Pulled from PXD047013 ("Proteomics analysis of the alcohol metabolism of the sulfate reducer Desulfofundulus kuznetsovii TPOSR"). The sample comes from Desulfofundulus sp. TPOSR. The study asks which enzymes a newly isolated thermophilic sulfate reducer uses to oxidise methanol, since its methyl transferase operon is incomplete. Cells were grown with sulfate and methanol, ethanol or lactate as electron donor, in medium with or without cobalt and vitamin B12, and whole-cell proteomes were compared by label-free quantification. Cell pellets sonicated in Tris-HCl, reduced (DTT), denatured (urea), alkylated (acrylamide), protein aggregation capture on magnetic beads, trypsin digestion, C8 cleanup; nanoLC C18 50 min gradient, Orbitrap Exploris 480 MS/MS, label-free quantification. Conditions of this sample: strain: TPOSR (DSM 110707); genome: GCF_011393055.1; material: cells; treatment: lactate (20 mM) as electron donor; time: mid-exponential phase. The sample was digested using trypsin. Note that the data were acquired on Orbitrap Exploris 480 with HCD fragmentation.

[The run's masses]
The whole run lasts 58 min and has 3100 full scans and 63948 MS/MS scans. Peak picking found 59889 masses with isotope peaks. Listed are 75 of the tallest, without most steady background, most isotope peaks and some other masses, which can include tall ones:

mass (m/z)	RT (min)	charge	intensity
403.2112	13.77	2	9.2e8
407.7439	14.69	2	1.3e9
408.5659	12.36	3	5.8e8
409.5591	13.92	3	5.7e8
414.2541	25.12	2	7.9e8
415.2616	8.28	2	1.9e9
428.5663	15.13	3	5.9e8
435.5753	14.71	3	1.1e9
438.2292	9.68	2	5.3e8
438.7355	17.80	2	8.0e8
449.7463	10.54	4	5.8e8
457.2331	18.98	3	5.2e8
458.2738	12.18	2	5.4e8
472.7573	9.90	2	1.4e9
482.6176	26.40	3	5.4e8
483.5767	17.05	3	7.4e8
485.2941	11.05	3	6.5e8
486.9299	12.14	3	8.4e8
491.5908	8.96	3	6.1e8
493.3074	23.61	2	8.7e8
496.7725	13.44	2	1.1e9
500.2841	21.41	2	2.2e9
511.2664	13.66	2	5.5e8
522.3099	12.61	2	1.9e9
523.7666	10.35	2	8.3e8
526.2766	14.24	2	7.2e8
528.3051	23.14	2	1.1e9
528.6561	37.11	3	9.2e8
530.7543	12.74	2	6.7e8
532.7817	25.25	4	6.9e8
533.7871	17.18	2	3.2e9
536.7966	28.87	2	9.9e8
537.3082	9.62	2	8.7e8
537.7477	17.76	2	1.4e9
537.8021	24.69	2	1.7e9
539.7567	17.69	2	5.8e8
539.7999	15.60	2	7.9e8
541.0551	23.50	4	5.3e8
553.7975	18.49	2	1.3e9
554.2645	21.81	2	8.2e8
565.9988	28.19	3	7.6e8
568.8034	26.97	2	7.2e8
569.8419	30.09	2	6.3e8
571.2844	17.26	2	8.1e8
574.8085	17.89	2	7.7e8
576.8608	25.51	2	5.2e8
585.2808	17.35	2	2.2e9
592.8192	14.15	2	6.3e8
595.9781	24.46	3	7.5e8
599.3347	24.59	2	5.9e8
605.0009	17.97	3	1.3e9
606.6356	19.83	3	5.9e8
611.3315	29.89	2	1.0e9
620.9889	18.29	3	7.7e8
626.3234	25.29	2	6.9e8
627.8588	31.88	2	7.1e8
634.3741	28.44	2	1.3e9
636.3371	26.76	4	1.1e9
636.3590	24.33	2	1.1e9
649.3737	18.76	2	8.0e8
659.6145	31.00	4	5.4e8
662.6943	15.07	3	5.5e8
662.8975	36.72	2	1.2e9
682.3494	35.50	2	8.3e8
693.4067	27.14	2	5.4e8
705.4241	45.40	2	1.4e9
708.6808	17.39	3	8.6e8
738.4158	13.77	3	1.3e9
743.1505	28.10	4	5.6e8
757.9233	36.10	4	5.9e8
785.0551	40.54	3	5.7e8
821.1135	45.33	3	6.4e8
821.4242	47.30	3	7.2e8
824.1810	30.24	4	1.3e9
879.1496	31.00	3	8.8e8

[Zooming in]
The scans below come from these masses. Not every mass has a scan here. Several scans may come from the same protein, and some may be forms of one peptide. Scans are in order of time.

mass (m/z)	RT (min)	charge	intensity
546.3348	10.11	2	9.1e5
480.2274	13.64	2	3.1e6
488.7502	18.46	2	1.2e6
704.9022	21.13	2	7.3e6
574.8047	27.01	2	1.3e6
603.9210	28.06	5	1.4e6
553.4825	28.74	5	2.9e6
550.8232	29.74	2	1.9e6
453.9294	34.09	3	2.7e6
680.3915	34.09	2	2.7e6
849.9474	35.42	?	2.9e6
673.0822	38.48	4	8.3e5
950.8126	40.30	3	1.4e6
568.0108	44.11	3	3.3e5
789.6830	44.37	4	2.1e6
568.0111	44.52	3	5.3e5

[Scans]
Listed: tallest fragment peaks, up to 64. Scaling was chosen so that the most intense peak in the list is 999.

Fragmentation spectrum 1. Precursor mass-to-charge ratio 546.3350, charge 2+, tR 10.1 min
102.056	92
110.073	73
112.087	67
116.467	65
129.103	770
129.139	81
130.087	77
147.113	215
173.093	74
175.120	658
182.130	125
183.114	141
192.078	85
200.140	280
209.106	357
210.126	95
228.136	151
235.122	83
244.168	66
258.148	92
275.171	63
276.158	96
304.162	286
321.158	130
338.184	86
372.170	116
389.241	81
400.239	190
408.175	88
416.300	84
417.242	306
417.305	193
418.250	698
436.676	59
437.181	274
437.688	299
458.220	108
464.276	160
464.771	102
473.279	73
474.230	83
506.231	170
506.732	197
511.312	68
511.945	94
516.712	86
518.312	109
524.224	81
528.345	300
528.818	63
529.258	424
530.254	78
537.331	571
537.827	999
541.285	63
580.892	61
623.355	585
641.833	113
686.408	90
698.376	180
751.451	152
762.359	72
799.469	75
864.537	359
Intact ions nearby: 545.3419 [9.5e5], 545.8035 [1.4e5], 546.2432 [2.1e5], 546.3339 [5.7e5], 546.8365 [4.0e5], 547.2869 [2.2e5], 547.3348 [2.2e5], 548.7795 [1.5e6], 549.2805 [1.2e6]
Identified fragments: immonium E at 102.06; immonium H at 110.07; y1-H2O at 129.10; y1-NH3 at 130.09; y1 at 147.11; a2 at 200.14; b2-H2O at 210.13; b2 at 228.14; y2-H2O at 258.15; y2 at 276.16; y3 at 389.24; b8-H2O^2 at 464.28; b8-NH3^2 at 464.77; b8^2 at 473.28; parent-H2O^2 at 537.33; parent-NH3^2 at 537.83; y5 at 623.36; b6-NH3 at 686.41; y6 at 751.45; y7 at 864.54
Best candidate: QVIKPHLEK (confident)
From: [methyl-Co(III) methanol-specific corrinoid protein]:coenzyme M methyltransferase (SAMN02745219_02139, A0A1M6HX35, Desulfofundulus thermosubterraneus)

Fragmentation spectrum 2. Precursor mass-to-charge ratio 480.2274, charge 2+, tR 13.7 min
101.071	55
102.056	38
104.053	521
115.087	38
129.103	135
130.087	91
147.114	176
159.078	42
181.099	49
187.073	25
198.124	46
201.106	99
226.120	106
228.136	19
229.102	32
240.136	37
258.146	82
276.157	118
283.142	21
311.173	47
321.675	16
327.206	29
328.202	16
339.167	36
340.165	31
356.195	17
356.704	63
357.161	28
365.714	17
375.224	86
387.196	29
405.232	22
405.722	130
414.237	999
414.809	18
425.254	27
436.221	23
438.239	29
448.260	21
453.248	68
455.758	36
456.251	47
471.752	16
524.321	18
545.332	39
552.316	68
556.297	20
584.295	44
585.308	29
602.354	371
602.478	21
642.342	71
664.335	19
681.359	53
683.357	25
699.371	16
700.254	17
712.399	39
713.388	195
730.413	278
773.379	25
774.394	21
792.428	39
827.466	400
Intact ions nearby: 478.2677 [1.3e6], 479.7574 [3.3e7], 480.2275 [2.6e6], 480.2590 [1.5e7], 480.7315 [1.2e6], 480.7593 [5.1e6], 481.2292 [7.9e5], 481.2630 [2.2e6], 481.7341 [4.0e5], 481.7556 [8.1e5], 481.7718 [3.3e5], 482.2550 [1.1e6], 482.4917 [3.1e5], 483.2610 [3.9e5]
Identified fragments: immonium M at 104.05; y1-H2O at 129.10; y1-NH3 at 130.09; y1 at 147.11; a2 at 159.08; b2 at 187.07; y6^2 at 321.68; y7^2 at 387.20; y4 at 448.26; y5 at 585.31; y6 at 642.34; b7 at 700.25; y7 at 773.38
Best candidate: DAMGHGMLK (confident)
From: Alcohol dehydrogenase (SAMN02745219_01399, A0A1M6F877, Desulfofundulus thermosubterraneus)
Probably mixed in: MPQGGIVEK, charge 2, m/z 479.76; its peaks: b2 at 229.10; y2 at 276.16; b3 at 357.16; y3 at 375.22; y5 at 545.33; y6 at 602.35; b7 at 683.36; y7 at 730.41; y8 at 827.47

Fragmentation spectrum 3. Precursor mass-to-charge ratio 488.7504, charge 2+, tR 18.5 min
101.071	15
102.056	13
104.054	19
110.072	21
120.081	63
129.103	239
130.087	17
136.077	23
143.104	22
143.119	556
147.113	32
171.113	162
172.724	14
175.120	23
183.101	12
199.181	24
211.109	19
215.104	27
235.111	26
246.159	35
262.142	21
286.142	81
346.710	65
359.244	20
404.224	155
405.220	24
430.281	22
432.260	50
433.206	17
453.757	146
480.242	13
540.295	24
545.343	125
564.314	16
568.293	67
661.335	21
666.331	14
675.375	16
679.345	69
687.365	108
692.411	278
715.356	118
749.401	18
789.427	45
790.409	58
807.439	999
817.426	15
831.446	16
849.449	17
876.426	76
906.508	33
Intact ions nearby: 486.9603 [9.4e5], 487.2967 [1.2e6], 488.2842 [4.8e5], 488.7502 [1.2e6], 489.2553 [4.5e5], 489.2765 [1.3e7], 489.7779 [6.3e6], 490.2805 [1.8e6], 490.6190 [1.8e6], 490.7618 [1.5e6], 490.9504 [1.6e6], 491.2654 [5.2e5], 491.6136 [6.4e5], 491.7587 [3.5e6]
Identified fragments: none made
Best candidate: unassigned
Several fragments fit a peptide of similar m/z: AVDFLREK, charge 2, m/z 489.28; its peaks: y1 at 147.11; b2 at 171.11; b3 at 286.14; y3 at 432.26; b4 at 433.21; y4 at 545.34; y5 at 692.41; y6 at 807.44; y7 at 906.51

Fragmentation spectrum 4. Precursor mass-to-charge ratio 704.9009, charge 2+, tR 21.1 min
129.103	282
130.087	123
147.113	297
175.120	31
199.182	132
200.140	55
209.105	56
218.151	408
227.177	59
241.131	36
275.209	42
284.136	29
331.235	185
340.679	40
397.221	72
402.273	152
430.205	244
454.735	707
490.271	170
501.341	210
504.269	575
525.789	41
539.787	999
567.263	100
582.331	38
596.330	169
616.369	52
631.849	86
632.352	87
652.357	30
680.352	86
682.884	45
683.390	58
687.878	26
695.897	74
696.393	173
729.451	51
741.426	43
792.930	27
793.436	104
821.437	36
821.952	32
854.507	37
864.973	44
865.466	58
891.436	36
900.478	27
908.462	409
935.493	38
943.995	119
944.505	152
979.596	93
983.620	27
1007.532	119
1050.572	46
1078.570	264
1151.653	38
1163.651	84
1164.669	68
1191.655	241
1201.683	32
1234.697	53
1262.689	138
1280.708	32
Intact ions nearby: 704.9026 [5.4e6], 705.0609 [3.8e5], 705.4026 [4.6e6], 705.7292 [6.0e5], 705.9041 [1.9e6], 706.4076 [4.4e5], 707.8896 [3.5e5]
Identified fragments: y1-H2O at 129.10; y1-NH3 at 130.09; y1 at 147.11; int. IL-CO at 199.18; y2-H2O at 200.14; y2 at 218.15; int. IL at 227.18; b2-NH3 at 241.13; y3 at 331.24; b6^2 at 340.68; b7^2 at 397.22; y4 at 402.27; b4 at 430.21; b8^2 at 454.74; y5 at 501.34; b9^2 at 504.27; b10^2 at 539.79; b5 at 567.26; b11^2 at 596.33; y6 at 616.37; b12^2 at 631.85; b12^2 13C at 632.35; a6 at 652.36; b6 at 680.35; parent-H2O^2 at 695.90; parent-NH3^2 at 696.39; y7 at 729.45; b7 at 793.44; b8-NH3 at 891.44; b8 at 908.46; y9 at 979.60; b9 at 1007.53; a10 at 1050.57; b10 at 1078.57; y11 at 1151.65; a11 at 1163.65; b11 at 1191.66; a12 at 1234.70; b12 at 1262.69
Best candidate: TRGDHILDVALAK (confident)
From: Porphobilinogen deaminase (hemC, A0A1M6L738, Desulfofundulus thermosubterraneus)

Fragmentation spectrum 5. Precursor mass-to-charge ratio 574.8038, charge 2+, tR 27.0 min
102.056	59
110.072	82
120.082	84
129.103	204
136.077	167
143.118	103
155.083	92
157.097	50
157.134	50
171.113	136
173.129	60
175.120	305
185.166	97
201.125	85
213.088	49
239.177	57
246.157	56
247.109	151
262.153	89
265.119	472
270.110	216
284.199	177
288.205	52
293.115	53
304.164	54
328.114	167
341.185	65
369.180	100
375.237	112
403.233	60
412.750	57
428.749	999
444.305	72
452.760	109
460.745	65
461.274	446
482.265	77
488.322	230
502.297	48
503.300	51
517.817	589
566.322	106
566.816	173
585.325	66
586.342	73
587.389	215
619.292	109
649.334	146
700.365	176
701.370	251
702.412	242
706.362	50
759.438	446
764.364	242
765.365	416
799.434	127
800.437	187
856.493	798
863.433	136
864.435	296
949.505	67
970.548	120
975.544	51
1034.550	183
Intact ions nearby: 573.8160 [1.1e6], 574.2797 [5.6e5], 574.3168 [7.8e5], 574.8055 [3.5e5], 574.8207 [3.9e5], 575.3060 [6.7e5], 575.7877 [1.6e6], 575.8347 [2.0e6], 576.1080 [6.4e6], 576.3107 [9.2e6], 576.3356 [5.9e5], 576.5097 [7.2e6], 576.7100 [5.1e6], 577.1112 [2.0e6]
Identified fragments: a1 at 102.06; immonium Y at 136.08; y1 at 175.12; y2 at 262.15; a2 at 265.12; int. PGD at 270.11; b2 at 293.12; int. PGDV at 369.18; y3 at 375.24; y8^2 at 428.75; int. PGDVL at 482.27; y4 at 488.32; y5 at 587.39; y6 at 702.41; y7 at 759.44; y8 at 856.49
Best candidate: EYPGDVLISR (confident)
From: Porphobilinogen deaminase (hemC, A0A1M6L738, Desulfofundulus thermosubterraneus)

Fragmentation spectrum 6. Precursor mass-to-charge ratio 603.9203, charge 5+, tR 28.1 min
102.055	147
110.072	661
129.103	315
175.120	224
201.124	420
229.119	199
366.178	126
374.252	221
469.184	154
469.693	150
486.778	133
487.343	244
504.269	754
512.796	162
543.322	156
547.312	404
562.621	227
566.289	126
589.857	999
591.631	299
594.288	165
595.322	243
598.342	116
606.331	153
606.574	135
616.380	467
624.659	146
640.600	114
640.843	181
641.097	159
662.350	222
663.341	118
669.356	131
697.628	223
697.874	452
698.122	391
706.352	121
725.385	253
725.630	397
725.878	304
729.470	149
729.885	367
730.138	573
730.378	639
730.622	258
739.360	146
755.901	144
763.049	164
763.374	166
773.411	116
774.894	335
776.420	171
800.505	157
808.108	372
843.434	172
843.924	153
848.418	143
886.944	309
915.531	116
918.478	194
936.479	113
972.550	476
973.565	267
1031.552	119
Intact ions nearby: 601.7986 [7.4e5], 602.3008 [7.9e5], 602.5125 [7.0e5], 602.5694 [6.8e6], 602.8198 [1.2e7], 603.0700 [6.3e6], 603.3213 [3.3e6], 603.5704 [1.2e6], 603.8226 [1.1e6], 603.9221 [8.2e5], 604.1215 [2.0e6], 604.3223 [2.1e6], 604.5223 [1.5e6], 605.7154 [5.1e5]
Identified fragments: none made
Best candidate: no confident match

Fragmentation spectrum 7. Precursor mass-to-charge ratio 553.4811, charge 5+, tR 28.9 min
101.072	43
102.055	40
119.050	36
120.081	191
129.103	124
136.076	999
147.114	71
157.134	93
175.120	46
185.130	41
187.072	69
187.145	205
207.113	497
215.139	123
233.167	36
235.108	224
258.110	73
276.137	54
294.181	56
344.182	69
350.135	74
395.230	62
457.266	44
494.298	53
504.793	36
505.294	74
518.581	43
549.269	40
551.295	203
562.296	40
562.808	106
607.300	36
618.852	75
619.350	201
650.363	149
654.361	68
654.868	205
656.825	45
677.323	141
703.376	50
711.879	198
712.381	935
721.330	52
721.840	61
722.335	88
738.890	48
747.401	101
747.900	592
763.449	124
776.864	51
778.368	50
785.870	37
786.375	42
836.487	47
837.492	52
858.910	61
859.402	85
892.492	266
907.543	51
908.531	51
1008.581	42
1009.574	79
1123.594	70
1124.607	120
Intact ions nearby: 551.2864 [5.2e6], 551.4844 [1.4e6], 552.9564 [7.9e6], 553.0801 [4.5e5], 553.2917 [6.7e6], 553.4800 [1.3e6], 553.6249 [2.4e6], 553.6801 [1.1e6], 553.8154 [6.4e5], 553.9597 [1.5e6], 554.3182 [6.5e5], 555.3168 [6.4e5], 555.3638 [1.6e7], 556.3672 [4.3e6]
Identified fragments: none made
Best candidate: no peptide assigned
Several fragments fit a peptide of similar m/z: YADALDTADKVVTFK, charge 3, m/z 552.96; its peaks: y1 at 147.11; b2 at 235.11; y2 at 294.18; b3 at 350.14; y3 at 395.23; y4 at 494.30; y7 at 836.49; y10 at 1123.59

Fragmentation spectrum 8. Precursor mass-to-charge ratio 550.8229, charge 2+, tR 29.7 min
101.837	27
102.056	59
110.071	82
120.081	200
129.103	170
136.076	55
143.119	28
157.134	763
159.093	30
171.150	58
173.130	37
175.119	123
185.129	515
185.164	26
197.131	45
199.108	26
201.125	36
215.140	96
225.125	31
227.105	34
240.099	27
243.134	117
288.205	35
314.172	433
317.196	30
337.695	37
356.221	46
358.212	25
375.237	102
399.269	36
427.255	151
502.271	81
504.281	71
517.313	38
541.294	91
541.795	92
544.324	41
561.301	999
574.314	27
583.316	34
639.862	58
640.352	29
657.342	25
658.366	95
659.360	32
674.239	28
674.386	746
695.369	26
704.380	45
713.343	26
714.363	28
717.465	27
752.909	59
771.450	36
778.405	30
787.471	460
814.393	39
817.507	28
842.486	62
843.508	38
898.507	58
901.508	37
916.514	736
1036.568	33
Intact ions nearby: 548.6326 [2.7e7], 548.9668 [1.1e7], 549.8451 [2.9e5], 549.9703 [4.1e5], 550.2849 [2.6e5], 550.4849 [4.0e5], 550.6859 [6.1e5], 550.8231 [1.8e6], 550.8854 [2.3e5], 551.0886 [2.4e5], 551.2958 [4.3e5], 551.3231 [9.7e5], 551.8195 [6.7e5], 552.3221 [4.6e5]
Identified fragments: immonium E at 102.06; a2 at 157.13; int. SL-CO at 173.13; y1 at 175.12; b2 at 185.13; int. SL at 201.13; int. IE-CO at 215.14; int. IE-H2O at 225.13; int. IE at 243.13; y2 at 288.21; b3 at 314.17; y6^2 at 337.70; int. IEL at 356.22; y3-NH3 at 358.21; y3 at 375.24; b4 at 427.26; y4 at 504.28; y5 at 561.30; y6 at 674.39; y7 at 787.47; y8-H2O at 898.51; y8 at 916.51
Best candidate: AIELIGESLR (confident)
From: Alcohol dehydrogenase (SAMN02745219_01399, A0A1M6F877, Desulfofundulus thermosubterraneus)

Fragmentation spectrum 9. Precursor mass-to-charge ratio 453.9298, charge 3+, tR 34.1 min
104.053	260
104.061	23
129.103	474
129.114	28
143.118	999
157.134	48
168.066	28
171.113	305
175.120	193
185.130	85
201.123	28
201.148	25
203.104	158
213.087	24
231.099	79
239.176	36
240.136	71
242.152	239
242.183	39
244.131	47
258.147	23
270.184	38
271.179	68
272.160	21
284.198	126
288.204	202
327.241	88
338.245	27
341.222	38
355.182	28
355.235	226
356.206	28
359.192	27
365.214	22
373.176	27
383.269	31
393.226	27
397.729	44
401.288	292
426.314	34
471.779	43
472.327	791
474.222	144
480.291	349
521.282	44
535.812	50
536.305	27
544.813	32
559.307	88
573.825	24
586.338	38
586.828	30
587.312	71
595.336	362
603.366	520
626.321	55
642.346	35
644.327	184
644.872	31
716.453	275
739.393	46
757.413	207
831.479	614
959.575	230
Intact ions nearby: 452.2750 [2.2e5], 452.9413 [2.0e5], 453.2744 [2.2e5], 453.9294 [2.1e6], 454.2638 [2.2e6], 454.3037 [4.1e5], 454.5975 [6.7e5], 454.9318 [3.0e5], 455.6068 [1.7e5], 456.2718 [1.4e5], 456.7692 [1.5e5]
Identified fragments: immonium M at 104.05; immonium R at 129.11; a2 at 143.12; int. AI-CO at 157.13; b2 at 171.11; y1 at 175.12; int. AI at 185.13; int. VT at 201.12; y3^2 at 201.15; int. TE-CO at 203.10; int. TE-H2O at 213.09; int. TE at 231.10; int. EK-H2O at 240.14; int. KD at 244.13; int. EK at 258.15; y2-NH3 at 271.18; b3 at 272.16; y2 at 288.20; int. TEK at 359.19; int. EKD at 373.18; y3 at 401.29; y8-NH3^2 at 471.78; y4 at 472.33; int. TEKD at 474.22; y8^2 at 480.29; y9-H2O^2 at 535.81; y9-NH3^2 at 536.31; y9^2 at 544.81; y5-NH3 at 586.34; y10-NH3^2 at 586.83; y10^2 at 595.34; y5 at 603.37; b6-H2O at 626.32; b6 at 644.33; y11^2 at 644.87; y6 at 716.45; b7 at 757.41; y7 at 831.48; y8 at 959.58
Best candidate: AVTEKDIMAILR (confident)
From: Alcohol dehydrogenase (SAMN02745219_01399, A0A1M6F877, Desulfofundulus thermosubterraneus)

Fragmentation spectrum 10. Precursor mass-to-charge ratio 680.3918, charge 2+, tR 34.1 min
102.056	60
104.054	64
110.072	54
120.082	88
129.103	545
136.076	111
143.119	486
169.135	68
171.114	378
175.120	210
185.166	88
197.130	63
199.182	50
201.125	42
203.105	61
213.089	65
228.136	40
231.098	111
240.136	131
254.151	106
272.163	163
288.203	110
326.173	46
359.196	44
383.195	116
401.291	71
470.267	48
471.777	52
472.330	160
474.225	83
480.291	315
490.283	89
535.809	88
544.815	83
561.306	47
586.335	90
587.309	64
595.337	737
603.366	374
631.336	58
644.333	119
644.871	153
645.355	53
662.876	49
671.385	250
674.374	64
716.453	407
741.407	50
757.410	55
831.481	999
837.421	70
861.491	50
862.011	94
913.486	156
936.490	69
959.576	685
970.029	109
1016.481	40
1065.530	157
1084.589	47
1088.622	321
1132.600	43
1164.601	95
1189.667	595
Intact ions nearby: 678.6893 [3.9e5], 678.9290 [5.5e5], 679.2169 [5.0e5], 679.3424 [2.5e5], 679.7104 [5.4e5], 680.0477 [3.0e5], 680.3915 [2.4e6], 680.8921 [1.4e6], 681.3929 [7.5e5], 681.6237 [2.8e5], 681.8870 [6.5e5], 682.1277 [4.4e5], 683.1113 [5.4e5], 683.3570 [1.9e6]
The same neutral mass as scan 9, at another charge and at about the same time. Recurring here: scan 9's y5, y6, y7, y8, y8^2, y9^2, y10^2 and y11^2.
Identified fragments: immonium E at 102.06; immonium M at 104.05; a2 at 143.12; b2 at 171.11; y1 at 175.12; int. VT at 201.13; int. TE-CO at 203.11; int. TE-H2O at 213.09; int. TE at 231.10; b3-H2O at 254.15; b3 at 272.16; y2 at 288.20; int. TEK at 359.20; b4-H2O at 383.20; y3 at 401.29; y8-NH3^2 at 471.78; y4 at 472.33; int. TEKD at 474.23; y8^2 at 480.29; y9-H2O^2 at 535.81; y9^2 at 544.82; y5-NH3 at 586.34; y10^2 at 595.34; y5 at 603.37; b6 at 644.33; y11^2 at 644.87; parent-H2O^2 at 671.39; y6 at 716.45; b7 at 757.41; y7 at 831.48; y8 at 959.58; y9 at 1088.62; y10 at 1189.67
Best candidate: AVTEKDIMAILR (confident)
From: Alcohol dehydrogenase (SAMN02745219_01399, A0A1M6F877, Desulfofundulus thermosubterraneus)

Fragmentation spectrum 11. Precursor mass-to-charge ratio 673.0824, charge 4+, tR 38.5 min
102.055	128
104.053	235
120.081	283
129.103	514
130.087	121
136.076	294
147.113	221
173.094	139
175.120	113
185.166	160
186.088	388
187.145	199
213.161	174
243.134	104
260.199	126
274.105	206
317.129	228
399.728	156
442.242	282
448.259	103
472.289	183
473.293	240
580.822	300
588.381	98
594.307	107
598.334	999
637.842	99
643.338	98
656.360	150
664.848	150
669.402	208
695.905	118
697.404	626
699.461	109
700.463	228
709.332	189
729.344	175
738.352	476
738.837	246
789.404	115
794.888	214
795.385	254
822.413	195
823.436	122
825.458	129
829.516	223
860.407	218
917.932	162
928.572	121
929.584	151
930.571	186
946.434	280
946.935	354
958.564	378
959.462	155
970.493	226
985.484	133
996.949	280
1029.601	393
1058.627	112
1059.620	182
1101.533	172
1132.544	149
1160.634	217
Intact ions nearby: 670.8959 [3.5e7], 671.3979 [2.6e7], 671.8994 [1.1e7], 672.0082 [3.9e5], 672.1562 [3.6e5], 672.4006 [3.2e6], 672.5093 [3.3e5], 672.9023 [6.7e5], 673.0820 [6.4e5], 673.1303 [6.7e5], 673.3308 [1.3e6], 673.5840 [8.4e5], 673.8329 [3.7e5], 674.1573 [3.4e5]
Identified fragments: immonium E at 102.06; immonium M at 104.05; y1-H2O at 129.10; y1-NH3 at 130.09; y1 at 147.11; y2 at 260.20; int. TGD at 274.11; b8^2 at 399.73; b4 at 442.24; y4 at 448.26; b6 at 598.33; a7 at 669.40; b7 at 697.40; y14-H2O^2 at 729.34; y14^2 at 738.35; y15^2 at 794.89; y15^2 13C at 795.39; y16^2 at 860.41; y17^2 at 917.93; y18^2 at 946.43; y18^2 13C at 946.94; y9 at 959.46; b10 at 970.49; y19^2 at 996.95; b11 at 1101.53
Best candidate: RLGDVGVTGDMIEGMAKDAMGHGMLK (fairly confident)
From: Alcohol dehydrogenase (SAMN02745219_01399, A0A1M6F877, Desulfofundulus thermosubterraneus)

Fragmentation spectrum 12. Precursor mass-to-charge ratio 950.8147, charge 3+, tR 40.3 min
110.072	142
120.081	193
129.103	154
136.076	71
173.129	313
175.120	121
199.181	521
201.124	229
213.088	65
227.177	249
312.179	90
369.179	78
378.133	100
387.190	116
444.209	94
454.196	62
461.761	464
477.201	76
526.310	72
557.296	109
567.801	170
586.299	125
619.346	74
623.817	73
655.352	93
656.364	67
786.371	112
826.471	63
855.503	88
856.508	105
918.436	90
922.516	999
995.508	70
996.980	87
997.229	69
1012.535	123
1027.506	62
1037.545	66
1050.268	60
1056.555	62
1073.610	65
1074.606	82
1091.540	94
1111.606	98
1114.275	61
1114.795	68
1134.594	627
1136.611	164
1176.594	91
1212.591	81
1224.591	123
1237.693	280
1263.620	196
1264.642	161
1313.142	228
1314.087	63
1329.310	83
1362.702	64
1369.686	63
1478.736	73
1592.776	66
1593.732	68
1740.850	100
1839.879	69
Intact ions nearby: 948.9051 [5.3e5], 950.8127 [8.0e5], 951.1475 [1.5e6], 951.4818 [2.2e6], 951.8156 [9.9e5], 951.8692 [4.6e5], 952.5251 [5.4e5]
Identified fragments: immonium H at 110.07; immonium F at 120.08; int. LS-CO at 173.13; y1 at 175.12; a2 at 199.18; int. LS at 201.12; int. PD at 213.09; b2 at 227.18; y2 at 312.18; int. FDD at 378.13; int. LSDA at 387.19; y8^2 at 461.76; int. VFDD at 477.20; y4 at 526.31; b6 at 557.30; y10^2 at 567.80; y5 at 655.35; y8 at 922.52; b10-NH3 at 995.51; b10 at 1012.54; y9 at 1037.55; b11 at 1111.61; y10 at 1134.59; y12 at 1362.70; y14 at 1592.78
Best candidate: ILSDAGIENVVFDDVEPDPGLETIHR (confident)
From: Alcohol dehydrogenase (SAMN02745219_01399, A0A1M6F877, Desulfofundulus thermosubterraneus)

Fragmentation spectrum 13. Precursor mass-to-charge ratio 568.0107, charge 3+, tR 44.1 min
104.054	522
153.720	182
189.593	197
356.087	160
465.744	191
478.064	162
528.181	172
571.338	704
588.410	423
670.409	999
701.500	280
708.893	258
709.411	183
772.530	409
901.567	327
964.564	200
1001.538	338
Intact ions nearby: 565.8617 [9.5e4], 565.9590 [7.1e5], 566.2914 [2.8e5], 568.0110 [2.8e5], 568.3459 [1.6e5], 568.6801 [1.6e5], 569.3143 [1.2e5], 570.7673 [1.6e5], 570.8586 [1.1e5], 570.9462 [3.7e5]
Identified fragments: immonium M at 104.05; b8^2 at 465.74; b5 at 571.34; y5 at 588.41; b6 at 670.41; y6 at 701.50; y7 at 772.53; y8 at 901.57; b9 at 1001.54
Best candidate: GRFPLVMEAISLLKK (fairly confident)
From: [methyl-Co(III) methanol-specific corrinoid protein]:coenzyme M methyltransferase (SAMN02745219_02139, A0A1M6HX35, Desulfofundulus thermosubterraneus)

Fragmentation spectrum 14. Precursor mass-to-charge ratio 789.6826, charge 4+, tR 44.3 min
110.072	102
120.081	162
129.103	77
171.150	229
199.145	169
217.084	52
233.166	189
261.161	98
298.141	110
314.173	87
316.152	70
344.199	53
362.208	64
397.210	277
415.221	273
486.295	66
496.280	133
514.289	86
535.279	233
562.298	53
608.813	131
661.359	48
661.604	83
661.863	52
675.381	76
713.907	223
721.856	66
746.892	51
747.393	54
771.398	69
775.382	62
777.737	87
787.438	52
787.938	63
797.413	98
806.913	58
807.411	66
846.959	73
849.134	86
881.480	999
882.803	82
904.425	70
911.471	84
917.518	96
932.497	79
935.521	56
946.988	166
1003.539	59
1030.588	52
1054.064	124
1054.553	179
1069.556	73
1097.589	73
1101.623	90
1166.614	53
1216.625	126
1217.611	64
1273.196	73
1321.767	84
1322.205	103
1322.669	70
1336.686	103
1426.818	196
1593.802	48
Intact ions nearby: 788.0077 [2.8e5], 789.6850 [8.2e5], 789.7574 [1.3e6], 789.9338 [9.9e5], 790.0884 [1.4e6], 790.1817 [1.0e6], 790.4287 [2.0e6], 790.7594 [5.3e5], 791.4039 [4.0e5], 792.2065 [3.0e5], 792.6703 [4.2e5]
Identified fragments: immonium H at 110.07; immonium F at 120.08; a2 at 171.15; b2 at 199.15; int. DT at 217.08; int. VDT-H2O at 298.14; b3 at 314.17; int. VDT at 316.15; y9^3 at 344.20; b4-H2O at 397.21; b4 at 415.22; a5 at 486.30; b5-H2O at 496.28; b5 at 514.29; y5 at 562.30; y6 at 675.38; y13^2 at 713.91; b8-H2O at 747.39; y14^2 at 787.44; y14^2 13C at 787.94; y15-H2O^2 at 846.96; y23^3 at 849.13; y24^3 at 881.48; y8 at 917.52; y9 at 1030.59; b20-H2O^2 at 1054.55; y10 at 1101.62; y23^2 at 1273.20; y13 at 1426.82
Best candidate: VVDTVPPGVVFTSFHFPEVAINKLTNTAR (fairly confident)
From: Formate dehydrogenase (NADP) alpha subunit (SAMN02745219_03250, A0A1M6LVE9, Desulfofundulus thermosubterraneus)

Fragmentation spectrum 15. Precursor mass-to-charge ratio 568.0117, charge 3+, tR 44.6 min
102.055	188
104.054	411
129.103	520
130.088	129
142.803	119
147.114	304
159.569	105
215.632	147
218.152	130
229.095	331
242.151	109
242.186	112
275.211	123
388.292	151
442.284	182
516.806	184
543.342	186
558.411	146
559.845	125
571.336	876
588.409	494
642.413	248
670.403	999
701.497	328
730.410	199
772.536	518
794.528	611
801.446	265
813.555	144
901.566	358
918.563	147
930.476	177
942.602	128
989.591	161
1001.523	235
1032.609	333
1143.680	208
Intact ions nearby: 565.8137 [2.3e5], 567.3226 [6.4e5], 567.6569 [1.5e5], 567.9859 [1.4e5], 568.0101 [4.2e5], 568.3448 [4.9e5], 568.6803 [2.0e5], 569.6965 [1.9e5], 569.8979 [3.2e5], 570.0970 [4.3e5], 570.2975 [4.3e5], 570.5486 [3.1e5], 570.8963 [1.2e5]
The same precursor as scan 13 and at about the same time. Recurring here: scan 13's b5, b6, b9, y5, y6, y7 and y8.
Identified fragments: immonium E at 102.06; immonium M at 104.05; y1-H2O at 129.10; y1-NH3 at 130.09; y1 at 147.11; int. LK at 242.19; y2 at 275.21; y3 at 388.29; y8-H2O^2 at 442.28; y9^2 at 516.81; a5 at 543.34; b5 at 571.34; y5 at 588.41; a6 at 642.41; b6 at 670.40; y6 at 701.50; y7 at 772.54; b7 at 801.45; y8 at 901.57; b8 at 930.48; b9 at 1001.52; y9 at 1032.61
Best candidate: GRFPLVMEAISLLKK (confident)
From: [methyl-Co(III) methanol-specific corrinoid protein]:coenzyme M methyltransferase (SAMN02745219_02139, A0A1M6HX35, Desulfofundulus thermosubterraneus)

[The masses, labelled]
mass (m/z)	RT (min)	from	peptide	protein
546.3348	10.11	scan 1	QVIKPHLEK	[methyl-Co(III) methanol-specific corrinoid protein]:coenzyme M methyltransferase (A0A1M6HX35)
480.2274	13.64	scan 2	DAMGHGMLK	Alcohol dehydrogenase (A0A1M6F877)
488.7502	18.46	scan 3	unknown	-
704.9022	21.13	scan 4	TRGDHILDVALAK	hemC
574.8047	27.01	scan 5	EYPGDVLISR	hemC
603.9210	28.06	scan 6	unknown	-
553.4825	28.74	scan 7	unknown	-
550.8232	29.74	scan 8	AIELIGESLR	Alcohol dehydrogenase (A0A1M6F877)
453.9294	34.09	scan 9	AVTEKDIMAILR	Alcohol dehydrogenase (A0A1M6F877)
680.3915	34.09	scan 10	AVTEKDIMAILR	Alcohol dehydrogenase (A0A1M6F877)
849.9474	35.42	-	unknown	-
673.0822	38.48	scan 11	RLGDVGVTGDMIEGMAKDAMGHGMLK	Alcohol dehydrogenase (A0A1M6F877)
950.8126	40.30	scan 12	ILSDAGIENVVFDDVEPDPGLETIHR	Alcohol dehydrogenase (A0A1M6F877)
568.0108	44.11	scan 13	GRFPLVMEAISLLKK	[methyl-Co(III) methanol-specific corrinoid protein]:coenzyme M methyltransferase (A0A1M6HX35)
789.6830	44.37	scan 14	VVDTVPPGVVFTSFHFPEVAINKLTNTAR	Formate dehydrogenase (NADP) alpha subunit (A0A1M6LVE9)
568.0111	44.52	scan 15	GRFPLVMEAISLLKK	[methyl-Co(III) methanol-specific corrinoid protein]:coenzyme M methyltransferase (A0A1M6HX35)

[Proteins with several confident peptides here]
- Scans 1, 13 and 15: 2 peptides of [methyl-Co(III) methanol-specific corrinoid protein]:coenzyme M methyltransferase (SAMN02745219_02139, A0A1M6HX35, Desulfofundulus thermosubterraneus). These scans cover residues 123-137 and 221-229 of its 350 residues.
- Scans 2, 8, 9, 10, 11 and 12: 5 peptides of Alcohol dehydrogenase (SAMN02745219_01399, A0A1M6F877, Desulfofundulus thermosubterraneus). These scans cover residues 54-79, 220-229, 340-365 and 370-381 of its 384 residues.
- Scans 4 and 5: 2 peptides of Porphobilinogen deaminase (hemC, A0A1M6L738, Desulfofundulus thermosubterraneus). These scans cover residues 42-54 and 101-110 of its 312 residues.